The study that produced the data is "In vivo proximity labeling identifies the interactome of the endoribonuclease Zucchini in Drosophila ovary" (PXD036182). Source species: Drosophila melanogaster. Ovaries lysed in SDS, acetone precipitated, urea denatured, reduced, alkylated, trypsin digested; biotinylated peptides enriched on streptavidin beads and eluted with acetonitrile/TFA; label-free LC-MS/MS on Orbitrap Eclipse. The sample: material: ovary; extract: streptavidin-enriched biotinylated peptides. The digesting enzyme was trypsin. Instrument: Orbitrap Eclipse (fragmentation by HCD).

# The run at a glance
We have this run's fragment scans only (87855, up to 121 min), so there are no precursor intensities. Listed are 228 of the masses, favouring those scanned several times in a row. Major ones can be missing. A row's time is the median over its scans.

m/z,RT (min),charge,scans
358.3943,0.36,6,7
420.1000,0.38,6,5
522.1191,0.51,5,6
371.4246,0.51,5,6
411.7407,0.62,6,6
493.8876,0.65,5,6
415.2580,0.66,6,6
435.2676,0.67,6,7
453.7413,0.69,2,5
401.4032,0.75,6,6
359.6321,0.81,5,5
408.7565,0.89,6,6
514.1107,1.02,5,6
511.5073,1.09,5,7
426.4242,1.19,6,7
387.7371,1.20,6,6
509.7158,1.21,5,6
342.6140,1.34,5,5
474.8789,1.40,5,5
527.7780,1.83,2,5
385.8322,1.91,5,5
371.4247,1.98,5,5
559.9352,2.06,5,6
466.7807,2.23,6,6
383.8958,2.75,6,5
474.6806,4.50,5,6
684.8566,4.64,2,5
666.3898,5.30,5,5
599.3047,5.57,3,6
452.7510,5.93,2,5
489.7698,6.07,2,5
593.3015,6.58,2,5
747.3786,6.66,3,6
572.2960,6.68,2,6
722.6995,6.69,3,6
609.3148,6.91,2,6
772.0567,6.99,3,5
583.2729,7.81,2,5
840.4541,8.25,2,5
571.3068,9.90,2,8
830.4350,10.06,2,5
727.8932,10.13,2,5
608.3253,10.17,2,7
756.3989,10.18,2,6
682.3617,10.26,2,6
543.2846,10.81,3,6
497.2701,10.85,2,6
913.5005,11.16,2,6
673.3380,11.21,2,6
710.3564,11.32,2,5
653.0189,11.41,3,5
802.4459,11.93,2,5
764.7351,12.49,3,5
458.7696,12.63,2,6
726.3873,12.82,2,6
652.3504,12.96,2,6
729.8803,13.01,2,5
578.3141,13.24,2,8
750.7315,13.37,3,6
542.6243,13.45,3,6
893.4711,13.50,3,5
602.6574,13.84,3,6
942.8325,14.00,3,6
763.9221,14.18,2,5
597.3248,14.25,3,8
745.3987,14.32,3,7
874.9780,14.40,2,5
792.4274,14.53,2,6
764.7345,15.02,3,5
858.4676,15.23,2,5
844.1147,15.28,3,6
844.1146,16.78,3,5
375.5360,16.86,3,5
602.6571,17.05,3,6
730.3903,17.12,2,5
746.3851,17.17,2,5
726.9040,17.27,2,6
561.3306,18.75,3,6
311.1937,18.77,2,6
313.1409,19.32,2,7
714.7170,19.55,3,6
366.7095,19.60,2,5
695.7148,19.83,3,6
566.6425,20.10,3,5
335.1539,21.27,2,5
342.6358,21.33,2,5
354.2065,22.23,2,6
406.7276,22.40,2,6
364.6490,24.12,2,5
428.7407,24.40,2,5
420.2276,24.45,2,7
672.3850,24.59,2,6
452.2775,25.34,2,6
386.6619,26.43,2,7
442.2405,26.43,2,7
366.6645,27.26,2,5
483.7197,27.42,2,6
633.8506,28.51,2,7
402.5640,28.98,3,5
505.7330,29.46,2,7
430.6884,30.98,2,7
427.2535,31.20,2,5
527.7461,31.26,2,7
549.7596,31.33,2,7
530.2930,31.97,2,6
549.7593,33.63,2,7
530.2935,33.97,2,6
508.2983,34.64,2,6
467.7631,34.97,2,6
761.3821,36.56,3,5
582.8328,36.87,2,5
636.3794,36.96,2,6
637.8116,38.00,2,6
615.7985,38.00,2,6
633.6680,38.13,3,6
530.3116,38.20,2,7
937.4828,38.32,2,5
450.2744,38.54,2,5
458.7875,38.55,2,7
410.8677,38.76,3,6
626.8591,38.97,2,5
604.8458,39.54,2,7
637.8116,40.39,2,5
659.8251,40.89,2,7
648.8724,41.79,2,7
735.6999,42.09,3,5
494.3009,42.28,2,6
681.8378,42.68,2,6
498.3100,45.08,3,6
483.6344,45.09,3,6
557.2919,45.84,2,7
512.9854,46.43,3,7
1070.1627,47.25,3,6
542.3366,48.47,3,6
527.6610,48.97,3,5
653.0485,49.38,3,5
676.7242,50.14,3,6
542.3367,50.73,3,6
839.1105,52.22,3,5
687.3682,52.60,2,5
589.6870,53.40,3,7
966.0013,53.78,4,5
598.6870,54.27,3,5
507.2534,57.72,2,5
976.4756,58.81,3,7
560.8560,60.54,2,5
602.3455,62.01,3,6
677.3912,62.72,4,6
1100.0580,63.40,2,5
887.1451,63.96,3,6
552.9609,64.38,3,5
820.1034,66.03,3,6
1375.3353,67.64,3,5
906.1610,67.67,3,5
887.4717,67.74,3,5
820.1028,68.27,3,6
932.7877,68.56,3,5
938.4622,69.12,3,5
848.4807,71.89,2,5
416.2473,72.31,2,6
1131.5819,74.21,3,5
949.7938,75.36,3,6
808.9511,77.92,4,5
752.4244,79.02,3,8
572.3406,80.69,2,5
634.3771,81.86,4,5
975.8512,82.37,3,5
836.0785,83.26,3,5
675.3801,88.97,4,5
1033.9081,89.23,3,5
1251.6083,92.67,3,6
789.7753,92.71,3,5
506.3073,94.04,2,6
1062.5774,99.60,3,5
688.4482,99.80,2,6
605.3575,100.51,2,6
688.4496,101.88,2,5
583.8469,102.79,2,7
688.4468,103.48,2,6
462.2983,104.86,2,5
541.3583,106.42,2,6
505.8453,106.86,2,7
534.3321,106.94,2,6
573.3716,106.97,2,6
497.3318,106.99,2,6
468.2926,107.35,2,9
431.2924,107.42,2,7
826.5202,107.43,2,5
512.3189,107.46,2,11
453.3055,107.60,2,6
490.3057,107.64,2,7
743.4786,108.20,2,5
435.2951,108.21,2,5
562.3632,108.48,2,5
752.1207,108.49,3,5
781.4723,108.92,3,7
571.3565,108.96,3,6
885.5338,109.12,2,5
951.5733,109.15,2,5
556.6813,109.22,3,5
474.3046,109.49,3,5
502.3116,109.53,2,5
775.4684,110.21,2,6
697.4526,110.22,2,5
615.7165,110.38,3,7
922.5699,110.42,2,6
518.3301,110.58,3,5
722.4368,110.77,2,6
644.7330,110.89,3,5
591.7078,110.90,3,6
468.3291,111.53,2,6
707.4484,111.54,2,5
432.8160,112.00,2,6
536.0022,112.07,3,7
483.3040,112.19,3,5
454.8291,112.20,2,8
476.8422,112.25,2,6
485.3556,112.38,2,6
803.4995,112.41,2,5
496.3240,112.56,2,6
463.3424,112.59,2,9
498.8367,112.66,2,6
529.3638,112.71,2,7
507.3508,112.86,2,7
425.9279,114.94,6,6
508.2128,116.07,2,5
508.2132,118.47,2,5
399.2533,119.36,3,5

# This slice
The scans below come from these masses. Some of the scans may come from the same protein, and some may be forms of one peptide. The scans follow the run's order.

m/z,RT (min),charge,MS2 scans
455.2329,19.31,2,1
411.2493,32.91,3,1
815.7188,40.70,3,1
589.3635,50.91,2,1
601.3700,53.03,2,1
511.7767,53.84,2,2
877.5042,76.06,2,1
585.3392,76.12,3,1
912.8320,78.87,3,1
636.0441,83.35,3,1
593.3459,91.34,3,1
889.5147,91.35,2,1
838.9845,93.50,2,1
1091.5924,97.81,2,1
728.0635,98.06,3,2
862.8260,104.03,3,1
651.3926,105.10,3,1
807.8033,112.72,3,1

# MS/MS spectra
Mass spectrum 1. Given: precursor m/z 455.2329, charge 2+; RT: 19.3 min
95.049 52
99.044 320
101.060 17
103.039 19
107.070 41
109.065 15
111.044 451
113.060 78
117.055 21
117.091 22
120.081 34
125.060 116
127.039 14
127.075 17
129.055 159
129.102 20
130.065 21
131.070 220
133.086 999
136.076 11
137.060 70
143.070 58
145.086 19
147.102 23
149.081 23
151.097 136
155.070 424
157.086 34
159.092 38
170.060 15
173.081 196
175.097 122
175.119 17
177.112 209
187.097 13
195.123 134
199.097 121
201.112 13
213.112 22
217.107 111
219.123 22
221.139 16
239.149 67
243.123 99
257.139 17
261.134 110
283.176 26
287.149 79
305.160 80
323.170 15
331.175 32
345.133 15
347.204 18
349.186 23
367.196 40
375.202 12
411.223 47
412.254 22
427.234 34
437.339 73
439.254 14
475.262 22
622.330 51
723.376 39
Explained peaks:
175.119 → y1
347.204 → y3
475.262 → y4
622.330 → y5
723.376 → y6
120.081 → imm. F
159.092 → imm. W
Peptide call: WTFQATR
Certainty: 90%
Source protein: Peptide transporter family 1 (yin, P91679)

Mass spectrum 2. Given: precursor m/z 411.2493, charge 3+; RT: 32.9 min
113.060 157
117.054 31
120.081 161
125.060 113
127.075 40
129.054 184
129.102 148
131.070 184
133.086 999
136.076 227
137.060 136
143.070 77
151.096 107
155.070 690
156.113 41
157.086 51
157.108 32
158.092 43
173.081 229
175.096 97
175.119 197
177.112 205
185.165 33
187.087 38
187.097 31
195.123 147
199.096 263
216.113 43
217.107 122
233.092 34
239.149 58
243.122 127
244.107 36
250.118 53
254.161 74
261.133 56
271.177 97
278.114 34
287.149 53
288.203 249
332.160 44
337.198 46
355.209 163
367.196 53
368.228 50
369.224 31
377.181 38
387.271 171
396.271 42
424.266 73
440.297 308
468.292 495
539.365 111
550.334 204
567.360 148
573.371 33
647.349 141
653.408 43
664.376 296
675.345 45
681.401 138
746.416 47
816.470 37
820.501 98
Explained peaks:
175.119 → y1
288.203 → y2
387.271 → y3
550.334 → y4
664.376 → y5
254.161 → b2
355.209 → b3
468.292 → b4
567.360 → b5
681.401 → b6
157.108 → y1-H2O
158.092 → y1-NH3
271.177 → y2-NH3
647.349 → y5-NH3
746.416 → y6-NH3
337.198 → b3-H2O
440.297 → a4
539.365 → a5
653.408 → a6
377.181 → internal-VNY
136.076 → imm. Y
Peptide call: RPTLVNYVLR selected as M+1
Certainty: 99%
Source protein: Proton-coupled amino acid transporter-like protein pathetic (path, Q9VT04)

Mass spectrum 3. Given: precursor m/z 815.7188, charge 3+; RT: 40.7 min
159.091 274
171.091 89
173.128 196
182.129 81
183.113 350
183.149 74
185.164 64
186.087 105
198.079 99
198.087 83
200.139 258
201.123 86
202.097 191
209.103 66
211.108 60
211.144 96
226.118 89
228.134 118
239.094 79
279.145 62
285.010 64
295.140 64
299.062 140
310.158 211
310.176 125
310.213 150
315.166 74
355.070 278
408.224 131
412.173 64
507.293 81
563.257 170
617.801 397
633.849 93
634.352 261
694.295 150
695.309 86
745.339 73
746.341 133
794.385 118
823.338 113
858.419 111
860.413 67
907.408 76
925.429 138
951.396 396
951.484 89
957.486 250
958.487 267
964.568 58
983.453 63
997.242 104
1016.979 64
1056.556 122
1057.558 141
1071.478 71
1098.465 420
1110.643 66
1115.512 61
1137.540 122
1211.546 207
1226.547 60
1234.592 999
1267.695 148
Explained peaks:
310.176 → y2
951.484 → y6
1137.540 → y8
1234.592 → y9
617.801 → y9++
209.103 → b2
563.257 → b5
694.295 → b6
823.338 → b7
412.173 → b7++
951.396 → b8
1098.465 → b9
1211.546 → b10
794.385 → internal-PGEGK(+226.08)V
Peptide call: HAPQEMEQFLPGEGK(+226.08)VMYK
Certainty: 85%
Source protein: Proton-coupled amino acid transporter-like protein pathetic (path, Q9VT04)

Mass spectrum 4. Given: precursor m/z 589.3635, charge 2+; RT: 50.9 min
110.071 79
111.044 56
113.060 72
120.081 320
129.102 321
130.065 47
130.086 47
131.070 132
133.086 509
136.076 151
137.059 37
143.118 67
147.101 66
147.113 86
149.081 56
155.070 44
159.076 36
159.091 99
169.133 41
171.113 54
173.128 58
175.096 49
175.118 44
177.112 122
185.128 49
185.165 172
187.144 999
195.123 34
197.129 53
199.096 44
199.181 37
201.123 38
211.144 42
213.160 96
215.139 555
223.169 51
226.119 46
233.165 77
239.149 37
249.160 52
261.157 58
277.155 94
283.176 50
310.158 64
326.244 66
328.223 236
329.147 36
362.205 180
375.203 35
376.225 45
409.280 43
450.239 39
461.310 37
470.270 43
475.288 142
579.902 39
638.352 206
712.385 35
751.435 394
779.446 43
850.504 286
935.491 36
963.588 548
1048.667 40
Explained peaks:
147.113 → y1
261.157 → y2
362.205 → y3
475.288 → y4
638.352 → y5
751.435 → y6
376.225 → y6++
850.504 → y7
963.588 → y8
215.139 → b2
328.223 → b3
129.102 → y1-H2O
130.086 → y1-NH3
197.129 → b2-H2O
409.280 → b4-H2O
187.144 → a2
185.165 → internal-LV-CO
213.160 → internal-LV
249.160 → internal-LY-CO
277.155 → internal-LY
326.244 → internal-ILV
136.076 → imm. Y
Peptide call: TILVLYLTNK
Certainty: 99%
Source protein: Peptide transporter family 1 (yin, P91679)

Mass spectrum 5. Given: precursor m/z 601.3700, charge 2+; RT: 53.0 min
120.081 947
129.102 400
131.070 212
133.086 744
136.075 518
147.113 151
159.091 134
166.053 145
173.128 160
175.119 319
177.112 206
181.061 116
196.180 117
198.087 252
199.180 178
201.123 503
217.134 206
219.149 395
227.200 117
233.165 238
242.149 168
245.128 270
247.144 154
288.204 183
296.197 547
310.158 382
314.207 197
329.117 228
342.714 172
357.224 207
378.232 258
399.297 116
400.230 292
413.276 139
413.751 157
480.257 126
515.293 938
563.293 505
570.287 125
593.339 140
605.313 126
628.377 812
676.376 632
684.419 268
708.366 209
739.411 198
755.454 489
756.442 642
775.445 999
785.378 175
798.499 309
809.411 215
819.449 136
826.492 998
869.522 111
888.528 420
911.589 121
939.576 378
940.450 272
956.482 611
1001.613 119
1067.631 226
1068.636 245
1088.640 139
Explained peaks:
175.119 → y1
400.230 → y4
563.293 → y5
676.376 → y6
775.445 → y7
888.528 → y8
1001.613 → y9
1088.640 → y10
201.123 → b2
314.207 → b3
296.197 → b3-H2O
173.128 → a2
413.276 → internal-SLIV
136.075 → imm. Y
Peptide call: LSLIVLYGPAR
Certainty: 99%
Source protein: LD42289p (CG4036, Q8MR16)

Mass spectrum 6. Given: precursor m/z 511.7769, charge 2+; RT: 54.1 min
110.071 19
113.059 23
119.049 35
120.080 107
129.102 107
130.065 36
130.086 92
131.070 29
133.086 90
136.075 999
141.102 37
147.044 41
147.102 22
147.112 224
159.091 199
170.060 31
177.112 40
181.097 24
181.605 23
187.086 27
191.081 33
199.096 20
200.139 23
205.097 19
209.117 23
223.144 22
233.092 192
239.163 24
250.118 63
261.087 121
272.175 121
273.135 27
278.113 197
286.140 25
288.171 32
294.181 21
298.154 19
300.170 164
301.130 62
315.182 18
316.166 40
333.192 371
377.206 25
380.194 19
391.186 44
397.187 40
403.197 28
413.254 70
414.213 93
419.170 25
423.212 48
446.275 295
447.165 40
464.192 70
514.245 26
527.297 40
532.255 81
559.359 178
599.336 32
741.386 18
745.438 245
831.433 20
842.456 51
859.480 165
Explained peaks:
147.112 → y1
333.192 → y2
446.275 → y3
559.359 → y4
745.438 → y5
859.480 → y6
278.113 → b2
464.192 → b3
129.102 → y1-H2O
130.086 → y1-NH3
315.182 → y2-H2O
316.166 → y2-NH3
842.456 → y6-NH3
261.087 → b2-NH3
447.165 → b3-NH3
250.118 → a2
272.175 → internal-WI-CO
273.135 → internal-NW-CO
300.170 → internal-WI
301.130 → internal-NW
413.254 → internal-WIL
414.213 → internal-NWI
527.297 → internal-NWIL
599.336 → internal-WILW
136.075 → imm. Y
159.091 → imm. W
Peptide call: YNWILWK
Certainty: 99%
Source protein: Proton-coupled amino acid transporter-like protein pathetic (path, Q9VT04)

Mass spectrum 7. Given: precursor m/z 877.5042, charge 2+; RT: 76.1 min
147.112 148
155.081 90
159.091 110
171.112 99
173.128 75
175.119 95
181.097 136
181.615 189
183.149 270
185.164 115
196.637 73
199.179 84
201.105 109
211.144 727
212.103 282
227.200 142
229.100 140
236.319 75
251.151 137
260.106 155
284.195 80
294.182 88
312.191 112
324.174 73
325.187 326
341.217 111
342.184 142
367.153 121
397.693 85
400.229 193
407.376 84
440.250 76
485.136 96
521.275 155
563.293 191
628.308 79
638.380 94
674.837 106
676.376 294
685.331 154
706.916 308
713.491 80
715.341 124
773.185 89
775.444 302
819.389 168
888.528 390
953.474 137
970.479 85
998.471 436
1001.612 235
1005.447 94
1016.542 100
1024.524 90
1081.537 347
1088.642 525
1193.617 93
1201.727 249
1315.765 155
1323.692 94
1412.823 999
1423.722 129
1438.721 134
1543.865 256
Against scan 5, the neutral mass is about 552.27 Da heavier. Recurring here: that scan's y1, y4, y5, y6, y7, y8, y9 and y10.
Explained peaks:
175.119 → y1
400.229 → y4
563.293 → y5
676.376 → y6
775.444 → y7
888.528 → y8
1001.612 → y9
1088.642 → y10
1201.727 → y11
1315.765 → y12
1412.823 → y13
706.916 → y13++
1543.865 → y14
211.144 → b2
342.184 → b3
324.174 → b3-H2O
183.149 → a2
155.081 → internal-GP
201.105 → internal-PM-CO
212.103 → internal-PN
229.100 → internal-PM
325.187 → internal-PNL
Peptide call: IPMPNLSLIVLYGPAR
Certainty: 99%
Source protein: LD42289p (CG4036, Q8MR16)

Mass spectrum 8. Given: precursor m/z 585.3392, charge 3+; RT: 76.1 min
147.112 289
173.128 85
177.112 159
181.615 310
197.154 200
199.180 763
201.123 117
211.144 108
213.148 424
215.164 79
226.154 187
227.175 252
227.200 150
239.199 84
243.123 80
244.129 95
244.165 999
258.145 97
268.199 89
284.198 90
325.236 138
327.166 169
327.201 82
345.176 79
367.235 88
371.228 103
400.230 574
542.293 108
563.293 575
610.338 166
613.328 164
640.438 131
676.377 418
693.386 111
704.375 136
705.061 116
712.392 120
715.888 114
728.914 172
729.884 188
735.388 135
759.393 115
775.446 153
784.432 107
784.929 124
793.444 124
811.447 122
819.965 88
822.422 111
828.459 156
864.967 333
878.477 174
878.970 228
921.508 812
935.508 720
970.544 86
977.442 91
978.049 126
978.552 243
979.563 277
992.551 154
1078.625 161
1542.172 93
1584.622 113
Same neutral mass as scan 7, in a different charge state and at about the same time. Shared peaks include that scan's b2, y4, y5, y6 and y7.
Explained peaks:
400.230 → y4
563.293 → y5
676.377 → y6
775.446 → y7
211.144 → b2
979.563 → b9
1078.625 → b10
735.388 → b7-H2O
Peptide call: IPMPNLSLIVLYGPAR
Certainty: 90%
Source protein: LD42289p (CG4036, Q8MR16)

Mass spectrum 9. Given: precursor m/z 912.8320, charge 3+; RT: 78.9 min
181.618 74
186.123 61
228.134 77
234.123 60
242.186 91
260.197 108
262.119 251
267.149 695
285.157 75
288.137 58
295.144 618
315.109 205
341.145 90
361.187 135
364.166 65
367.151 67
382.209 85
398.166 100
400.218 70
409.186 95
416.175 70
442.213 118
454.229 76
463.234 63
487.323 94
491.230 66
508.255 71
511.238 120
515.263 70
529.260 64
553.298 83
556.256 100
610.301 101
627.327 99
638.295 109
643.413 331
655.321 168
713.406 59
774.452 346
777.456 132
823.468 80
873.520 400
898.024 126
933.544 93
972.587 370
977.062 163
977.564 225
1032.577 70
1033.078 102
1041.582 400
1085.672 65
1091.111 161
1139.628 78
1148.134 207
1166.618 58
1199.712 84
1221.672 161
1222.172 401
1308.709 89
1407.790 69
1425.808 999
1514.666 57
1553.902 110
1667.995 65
Explained peaks:
260.197 → y2
487.323 → y4
643.413 → y6
774.452 → y7
873.520 → y8
972.587 → y9
1085.672 → y10
1199.712 → y11
1425.808 → y13
713.406 → y13++
1553.902 → y14
777.456 → y14++
898.024 → y17++
933.544 → y18++
977.062 → y19++
1041.582 → y20++
1091.111 → y21++
1148.134 → y22++
1221.672 → y23++
295.144 → b2
442.213 → b3
556.256 → b4
655.321 → b5
242.186 → y2-H2O
1407.790 → y13-H2O
1032.577 → y20-H2O++
1139.628 → y22-NH3++
638.295 → b5-NH3
267.149 → a2
627.327 → a5
228.134 → internal-NI
234.123 → internal-FN-CO
262.119 → internal-FN
285.157 → internal-GVQ
288.137 → internal-VMG
341.145 → internal-PEN
361.187 → internal-FNV
409.186 → internal-FFN
454.229 → internal-PENI
508.255 → internal-FFNV
553.298 → internal-PENIV
977.564 → y19++ isotope
1033.078 → y20-H2O++ isotope
1222.172 → y23++ isotope
Peptide call: FFFNVESAGALKPENIVVMGVQVLK
Certainty: 99%
Source protein: DNA-directed RNA polymerase II subunit RPB3 (Polr2C, O97183)

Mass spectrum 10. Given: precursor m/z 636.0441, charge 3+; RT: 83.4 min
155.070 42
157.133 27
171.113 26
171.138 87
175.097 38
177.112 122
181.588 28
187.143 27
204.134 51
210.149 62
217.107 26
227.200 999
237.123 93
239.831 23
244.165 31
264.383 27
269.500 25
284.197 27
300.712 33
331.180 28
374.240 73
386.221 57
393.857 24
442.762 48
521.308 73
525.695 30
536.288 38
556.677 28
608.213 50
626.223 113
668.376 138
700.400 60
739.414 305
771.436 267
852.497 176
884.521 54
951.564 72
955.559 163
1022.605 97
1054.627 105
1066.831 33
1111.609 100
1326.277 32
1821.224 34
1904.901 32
Explained peaks:
204.134 → y2
374.240 → y4
521.308 → y5
668.376 → y6
739.414 → y7
852.497 → y8
951.564 → y9
1022.605 → y10
700.400 → b7
771.436 → b8
386.221 → b8++
884.521 → b9
442.762 → b9++
955.559 → b10
1054.627 → b11
171.113 → internal-AV
284.197 → internal-IAV
Peptide call: KLTATGQAIAVLAFFGLGK
Certainty: 99%
Source protein: SP1173 (SP1173, Q9NGV3)

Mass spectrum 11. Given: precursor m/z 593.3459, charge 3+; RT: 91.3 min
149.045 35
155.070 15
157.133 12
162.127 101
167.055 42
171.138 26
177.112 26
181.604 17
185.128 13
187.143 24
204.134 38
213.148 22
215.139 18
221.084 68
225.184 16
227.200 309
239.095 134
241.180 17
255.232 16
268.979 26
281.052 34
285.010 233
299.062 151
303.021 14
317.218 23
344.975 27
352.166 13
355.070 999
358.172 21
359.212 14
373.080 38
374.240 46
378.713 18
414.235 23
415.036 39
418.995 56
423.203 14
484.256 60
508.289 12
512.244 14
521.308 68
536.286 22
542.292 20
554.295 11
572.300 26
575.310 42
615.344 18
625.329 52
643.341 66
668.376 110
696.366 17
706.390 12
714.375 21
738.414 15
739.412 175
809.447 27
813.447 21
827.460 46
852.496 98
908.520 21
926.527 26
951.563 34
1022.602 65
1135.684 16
Compared with scan 10, this peptide measures about 128.09 Da lighter. Recurring here: that scan's y2, y4, y5, y6, y7, y8, y9 and y10. Shifted by that mass: that scan's b7 to 572.300 (b6 here), b8 to 643.341 (b7 here), b10 to 827.460 (b9 here), b11 to 926.527 (b10 here).
Explained peaks:
204.134 → y2
317.218 → y3
374.240 → y4
521.308 → y5
668.376 → y6
739.412 → y7
852.496 → y8
951.563 → y9
1022.602 → y10
1135.684 → y11
215.139 → b2
572.300 → b6
643.341 → b7
827.460 → b9
926.527 → b10
554.295 → b6-H2O
625.329 → b7-H2O
738.414 → b8-H2O
809.447 → b9-H2O
908.520 → b10-H2O
187.143 → a2
615.344 → a7
352.166 → internal-FFG
358.172 → internal-ATGQ
423.203 → internal-AFFG
Peptide call: LTATGQAIAVLAFFGLGK
Certainty: 99%
Source protein: SP1173 (SP1173, Q9NGV3)

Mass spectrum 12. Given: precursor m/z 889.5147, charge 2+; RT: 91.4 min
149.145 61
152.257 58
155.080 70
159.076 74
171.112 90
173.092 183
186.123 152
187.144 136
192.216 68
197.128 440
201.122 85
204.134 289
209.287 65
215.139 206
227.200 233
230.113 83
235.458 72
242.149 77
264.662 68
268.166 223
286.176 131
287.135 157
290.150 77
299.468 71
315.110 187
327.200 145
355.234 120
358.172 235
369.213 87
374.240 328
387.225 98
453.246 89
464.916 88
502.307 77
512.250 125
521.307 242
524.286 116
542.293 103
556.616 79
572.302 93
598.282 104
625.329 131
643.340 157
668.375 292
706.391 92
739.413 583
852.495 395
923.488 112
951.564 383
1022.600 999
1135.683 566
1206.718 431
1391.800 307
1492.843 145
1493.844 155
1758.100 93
The same neutral mass as scan 11, at another charge and at about the same time. The peaks in common include that scan's y4, y5, y6, y7, y8, y9, y10 and y11.
Explained peaks:
204.134 → y2
374.240 → y4
521.307 → y5
668.375 → y6
739.413 → y7
852.495 → y8
951.564 → y9
1022.600 → y10
1135.683 → y11
1206.718 → y12
1391.800 → y14
1492.843 → y15
215.139 → b2
286.176 → b3
387.225 → b4
572.302 → b6
643.340 → b7
186.123 → y2-H2O
197.128 → b2-H2O
268.166 → b3-H2O
369.213 → b4-H2O
625.329 → b7-H2O
187.144 → a2
155.080 → internal-TA-H2O
159.076 → internal-TG
171.112 → internal-AV
173.092 → internal-TA
230.113 → internal-ATG
287.135 → internal-TGQ
355.234 → internal-AIAV
358.172 → internal-ATGQ
1493.844 → y15 isotope
Peptide call: LTATGQAIAVLAFFGLGK
Certainty: 99%
Source protein: SP1173 (SP1173, Q9NGV3)

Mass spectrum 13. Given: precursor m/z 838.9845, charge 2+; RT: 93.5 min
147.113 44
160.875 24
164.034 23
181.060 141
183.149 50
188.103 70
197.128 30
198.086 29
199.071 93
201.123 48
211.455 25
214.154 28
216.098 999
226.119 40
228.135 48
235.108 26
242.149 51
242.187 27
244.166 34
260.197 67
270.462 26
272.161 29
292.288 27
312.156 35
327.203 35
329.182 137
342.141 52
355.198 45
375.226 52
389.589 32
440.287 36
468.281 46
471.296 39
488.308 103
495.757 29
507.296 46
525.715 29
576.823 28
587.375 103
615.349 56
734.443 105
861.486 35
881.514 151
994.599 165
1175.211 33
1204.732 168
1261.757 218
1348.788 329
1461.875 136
Explained peaks:
147.113 → y1
260.197 → y2
375.226 → y3
488.308 → y4
587.375 → y5
734.443 → y6
881.514 → y7
994.599 → y8
1204.732 → y10
1261.757 → y11
1348.788 → y12
1461.875 → y13
216.098 → b2
329.182 → b3
242.187 → y2-H2O
198.086 → b2-H2O
199.071 → b2-NH3
312.156 → b3-NH3
188.103 → a2
201.123 → internal-IS
214.154 → internal-QI-CO
242.149 → internal-QI
355.198 → internal-ISGP
471.296 → internal-PILF
507.296 → internal-LFFV
Peptide call: SQISGPILFFVLDLK
Certainty: 99%
Source protein: RE59932p (Dmel\CG12121, Q9W366)

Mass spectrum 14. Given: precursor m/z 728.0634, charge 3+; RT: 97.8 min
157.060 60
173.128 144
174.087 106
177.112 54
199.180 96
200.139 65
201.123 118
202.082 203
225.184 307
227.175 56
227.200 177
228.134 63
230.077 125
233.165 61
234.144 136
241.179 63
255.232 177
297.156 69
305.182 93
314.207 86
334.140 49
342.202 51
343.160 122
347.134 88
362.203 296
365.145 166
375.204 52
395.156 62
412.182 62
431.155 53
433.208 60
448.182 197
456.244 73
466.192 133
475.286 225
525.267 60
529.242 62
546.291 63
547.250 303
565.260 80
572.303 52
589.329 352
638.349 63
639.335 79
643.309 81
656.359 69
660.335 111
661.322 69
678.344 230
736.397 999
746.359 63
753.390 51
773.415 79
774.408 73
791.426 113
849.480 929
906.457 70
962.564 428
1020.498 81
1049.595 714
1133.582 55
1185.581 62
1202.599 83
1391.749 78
Explained peaks:
234.144 → y2
305.182 → y3
362.203 → y4
475.286 → y5
589.329 → y6
736.397 → y7
849.480 → y8
962.564 → y9
1049.595 → y10
1391.749 → y13
202.082 → b2
365.145 → b3
466.192 → b4
565.260 → b5
678.344 → b6
791.426 → b7
906.457 → b8
1020.498 → b9
1133.582 → b10
572.303 → y6-NH3
347.134 → b3-H2O
448.182 → b4-H2O
547.250 → b5-H2O
660.335 → b6-H2O
661.322 → b6-NH3
773.415 → b7-H2O
774.408 → b7-NH3
1202.599 → b11-H2O
174.087 → a2
173.128 → internal-TV-CO
199.180 → internal-LI-CO
200.139 → internal-NL-CO
201.123 → internal-TV
227.175 → internal-LI
228.134 → internal-NL
230.077 → internal-DN
314.207 → internal-TVL
342.202 → internal-LID
343.160 → internal-IDN
375.204 → internal-LFN
456.244 → internal-LIDN
Peptide call: NSYTVLIDNLSILFNLGASK
Certainty: 99%
Source protein: Elongator complex protein 6 (Elp6, Q9VFW4)

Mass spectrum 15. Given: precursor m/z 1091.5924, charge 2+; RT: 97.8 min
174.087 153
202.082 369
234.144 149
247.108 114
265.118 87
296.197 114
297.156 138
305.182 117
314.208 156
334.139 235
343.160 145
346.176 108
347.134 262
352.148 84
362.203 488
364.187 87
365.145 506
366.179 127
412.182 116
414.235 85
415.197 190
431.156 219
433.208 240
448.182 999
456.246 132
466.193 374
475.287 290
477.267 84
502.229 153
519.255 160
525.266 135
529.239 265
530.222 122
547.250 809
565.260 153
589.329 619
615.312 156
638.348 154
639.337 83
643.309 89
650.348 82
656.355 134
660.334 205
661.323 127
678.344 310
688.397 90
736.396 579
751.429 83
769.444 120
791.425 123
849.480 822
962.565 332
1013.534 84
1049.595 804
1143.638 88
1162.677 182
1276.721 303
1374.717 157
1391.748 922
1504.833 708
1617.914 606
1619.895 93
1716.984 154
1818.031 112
The same neutral mass as scan 14, at another charge and at about the same time. The peaks in common include that scan's y4, y5, y6, y7, y8, y9, y10 and y13.
Explained peaks:
234.144 → y2
305.182 → y3
362.203 → y4
475.287 → y5
589.329 → y6
736.396 → y7
849.480 → y8
962.565 → y9
1049.595 → y10
1162.677 → y11
1276.721 → y12
1391.748 → y13
1504.833 → y14
1617.914 → y15
1716.984 → y16
1818.031 → y17
202.082 → b2
365.145 → b3
466.193 → b4
565.260 → b5
678.344 → b6
791.425 → b7
1374.717 → y13-NH3
347.134 → b3-H2O
448.182 → b4-H2O
547.250 → b5-H2O
660.334 → b6-H2O
661.323 → b6-NH3
174.087 → a2
650.348 → a6
247.108 → internal-YT-H2O
265.118 → internal-YT
296.197 → internal-TVL-H2O
314.208 → internal-TVL
334.139 → internal-SYT-H2O
343.160 → internal-IDN
346.176 → internal-YTV-H2O
352.148 → internal-SYT
364.187 → internal-YTV
456.246 → internal-LIDN
477.267 → internal-YTVL
Peptide call: NSYTVLIDNLSILFNLGASK
Certainty: 99%
Source protein: Elongator complex protein 6 (Elp6, Q9VFW4)

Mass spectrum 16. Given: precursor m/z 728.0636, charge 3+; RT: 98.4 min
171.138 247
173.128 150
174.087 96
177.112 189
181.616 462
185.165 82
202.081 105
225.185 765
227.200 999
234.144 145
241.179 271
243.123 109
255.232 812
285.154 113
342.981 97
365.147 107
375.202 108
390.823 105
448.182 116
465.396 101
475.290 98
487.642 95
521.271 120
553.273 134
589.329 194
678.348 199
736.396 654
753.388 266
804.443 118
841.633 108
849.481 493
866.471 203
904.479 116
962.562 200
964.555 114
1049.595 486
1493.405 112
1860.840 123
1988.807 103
The same precursor as scan 14. Recurring here: scan 14's b6, y2, y5, y6, y7, y8, y9 and y10.
Explained peaks:
234.144 → y2
475.290 → y5
589.329 → y6
736.396 → y7
849.481 → y8
962.562 → y9
1049.595 → y10
202.081 → b2
365.147 → b3
678.348 → b6
448.182 → b4-H2O
174.087 → a2
285.154 → internal-NLG
375.202 → internal-LFN
Peptide call: NSYTVLIDNLSILFNLGASK
Certainty: 99%
Source protein: Elongator complex protein 6 (Elp6, Q9VFW4)

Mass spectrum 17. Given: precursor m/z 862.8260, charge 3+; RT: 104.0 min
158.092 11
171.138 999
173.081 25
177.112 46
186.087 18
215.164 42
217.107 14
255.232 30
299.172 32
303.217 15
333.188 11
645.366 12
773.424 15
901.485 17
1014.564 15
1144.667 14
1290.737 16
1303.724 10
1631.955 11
Explained peaks:
1290.737 → y12
1144.667 → y22++
186.087 → b2
299.172 → b3
158.092 → a2
Peptide call: NAIITLC(+57.02)GIGALVFGTQAAIKDIVK
Certainty: 60%
Source protein: Proton-coupled amino acid transporter-like protein pathetic (path, Q9VT04), if the peptide is right
Looks chimeric with: ATGEPAIC(+57.02)LSIAVAFALQQALQSAR, charge 3, m/z 862.79; its peaks: y3 333.188, y6 645.366, y7 773.424, y8 901.485, y9 1014.564

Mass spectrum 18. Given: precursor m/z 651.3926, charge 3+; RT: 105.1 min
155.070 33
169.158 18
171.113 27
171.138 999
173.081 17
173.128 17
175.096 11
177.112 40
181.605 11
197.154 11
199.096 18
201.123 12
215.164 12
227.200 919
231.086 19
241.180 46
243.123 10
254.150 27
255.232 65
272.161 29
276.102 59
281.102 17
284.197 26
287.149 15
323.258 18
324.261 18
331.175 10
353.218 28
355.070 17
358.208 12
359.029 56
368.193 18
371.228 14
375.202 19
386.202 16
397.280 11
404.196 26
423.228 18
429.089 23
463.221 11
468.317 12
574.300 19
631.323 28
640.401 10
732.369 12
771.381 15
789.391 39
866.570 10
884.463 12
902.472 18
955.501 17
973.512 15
Explained peaks:
276.102 → y2
404.196 → y3
574.300 → y5
631.323 → y6
732.369 → y7
789.391 → y8
902.472 → y9
973.512 → y10
171.113 → b2
272.161 → b3
371.228 → b4
640.401 → b7
866.570 → b9
771.381 → y8-H2O
884.463 → y9-H2O
955.501 → y10-H2O
254.150 → b3-H2O
353.218 → b4-H2O
Peptide call: AVTVVGLLLIAIGTGGIKPC(+57.02)
Certainty: 90%
Source protein: Peptide transporter family 1 (yin, P91679)

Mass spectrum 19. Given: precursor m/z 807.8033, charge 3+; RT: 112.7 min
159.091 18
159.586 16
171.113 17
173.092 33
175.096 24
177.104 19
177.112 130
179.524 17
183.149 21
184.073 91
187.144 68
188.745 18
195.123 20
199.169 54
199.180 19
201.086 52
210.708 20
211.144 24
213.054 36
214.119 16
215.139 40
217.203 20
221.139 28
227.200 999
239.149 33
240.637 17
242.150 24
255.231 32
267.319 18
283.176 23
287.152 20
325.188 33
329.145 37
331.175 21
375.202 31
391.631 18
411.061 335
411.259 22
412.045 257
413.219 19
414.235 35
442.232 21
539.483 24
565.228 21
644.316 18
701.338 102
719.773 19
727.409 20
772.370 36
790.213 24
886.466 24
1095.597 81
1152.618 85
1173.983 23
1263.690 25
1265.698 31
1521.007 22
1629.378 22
Explained peaks:
644.316 → y5
701.338 → y6
772.370 → y7
1095.597 → y10
1152.618 → y11
1265.698 → y12
215.139 → b2
411.259 → b4-H2O
187.144 → a2
159.091 → imm. W
Peptide call: TITILAPFVSILGPLIAGPWADR
Certainty: 90%
Source protein: SP1173 (SP1173, Q9NGV3)

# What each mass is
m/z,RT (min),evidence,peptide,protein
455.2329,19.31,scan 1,WTFQATR,yin
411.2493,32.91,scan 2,RPTLVNYVLR selected as M+1,path
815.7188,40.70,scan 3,HAPQEMEQFLPGEGK(+226.08)VMYK,path
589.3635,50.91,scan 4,TILVLYLTNK,yin
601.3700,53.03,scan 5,LSLIVLYGPAR,LD42289p (Q8MR16)
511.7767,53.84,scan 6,YNWILWK,path
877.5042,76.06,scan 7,IPMPNLSLIVLYGPAR,LD42289p (Q8MR16)
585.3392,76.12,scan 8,IPMPNLSLIVLYGPAR,LD42289p (Q8MR16)
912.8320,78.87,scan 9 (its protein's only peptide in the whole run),FFFNVESAGALKPENIVVMGVQVLK,Polr2C (rests on one peptide)
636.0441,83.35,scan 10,KLTATGQAIAVLAFFGLGK,SP1173 (Q9NGV3)
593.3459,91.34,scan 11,LTATGQAIAVLAFFGLGK,SP1173 (Q9NGV3)
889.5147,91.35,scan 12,LTATGQAIAVLAFFGLGK,SP1173 (Q9NGV3)
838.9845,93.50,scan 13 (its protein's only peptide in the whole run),SQISGPILFFVLDLK,RE59932p (Q9W366) (rests on one peptide)
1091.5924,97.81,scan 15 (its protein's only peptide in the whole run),NSYTVLIDNLSILFNLGASK,Elp6 (rests on one peptide)
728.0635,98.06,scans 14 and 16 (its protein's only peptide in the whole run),NSYTVLIDNLSILFNLGASK,Elp6 (rests on one peptide)
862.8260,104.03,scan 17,NAIITLC(+57.02)GIGALVFGTQAAIKDIVK (uncertain),"path, if the peptide is right"
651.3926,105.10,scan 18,AVTVVGLLLIAIGTGGIKPC(+57.02),yin
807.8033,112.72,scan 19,TITILAPFVSILGPLIAGPWADR,SP1173 (Q9NGV3)

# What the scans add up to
- Scans 1, 4 and 18: 3 peptides of Peptide transporter family 1 (yin, P91679). These scans cover residues 55-64, 132-151 and 311-317 of its 743 residues.
- Scans 2, 3 and 6: 3 peptides of Proton-coupled amino acid transporter-like protein pathetic (path, Q9VT04). These scans cover residues 11-29, 368-377 and 430-436 of its 471 residues. Scan 17 may belong here too.
- Scans 5, 7 and 8: 2 peptides of LD42289p (CG4036, Q8MR16). These scans cover residues 244-259 of its 310 residues.
- Scans 10, 11, 12 and 19: 3 peptides of SP1173 (SP1173, Q9NGV3). These scans cover residues 52-74 and 605-623 of its 741 residues.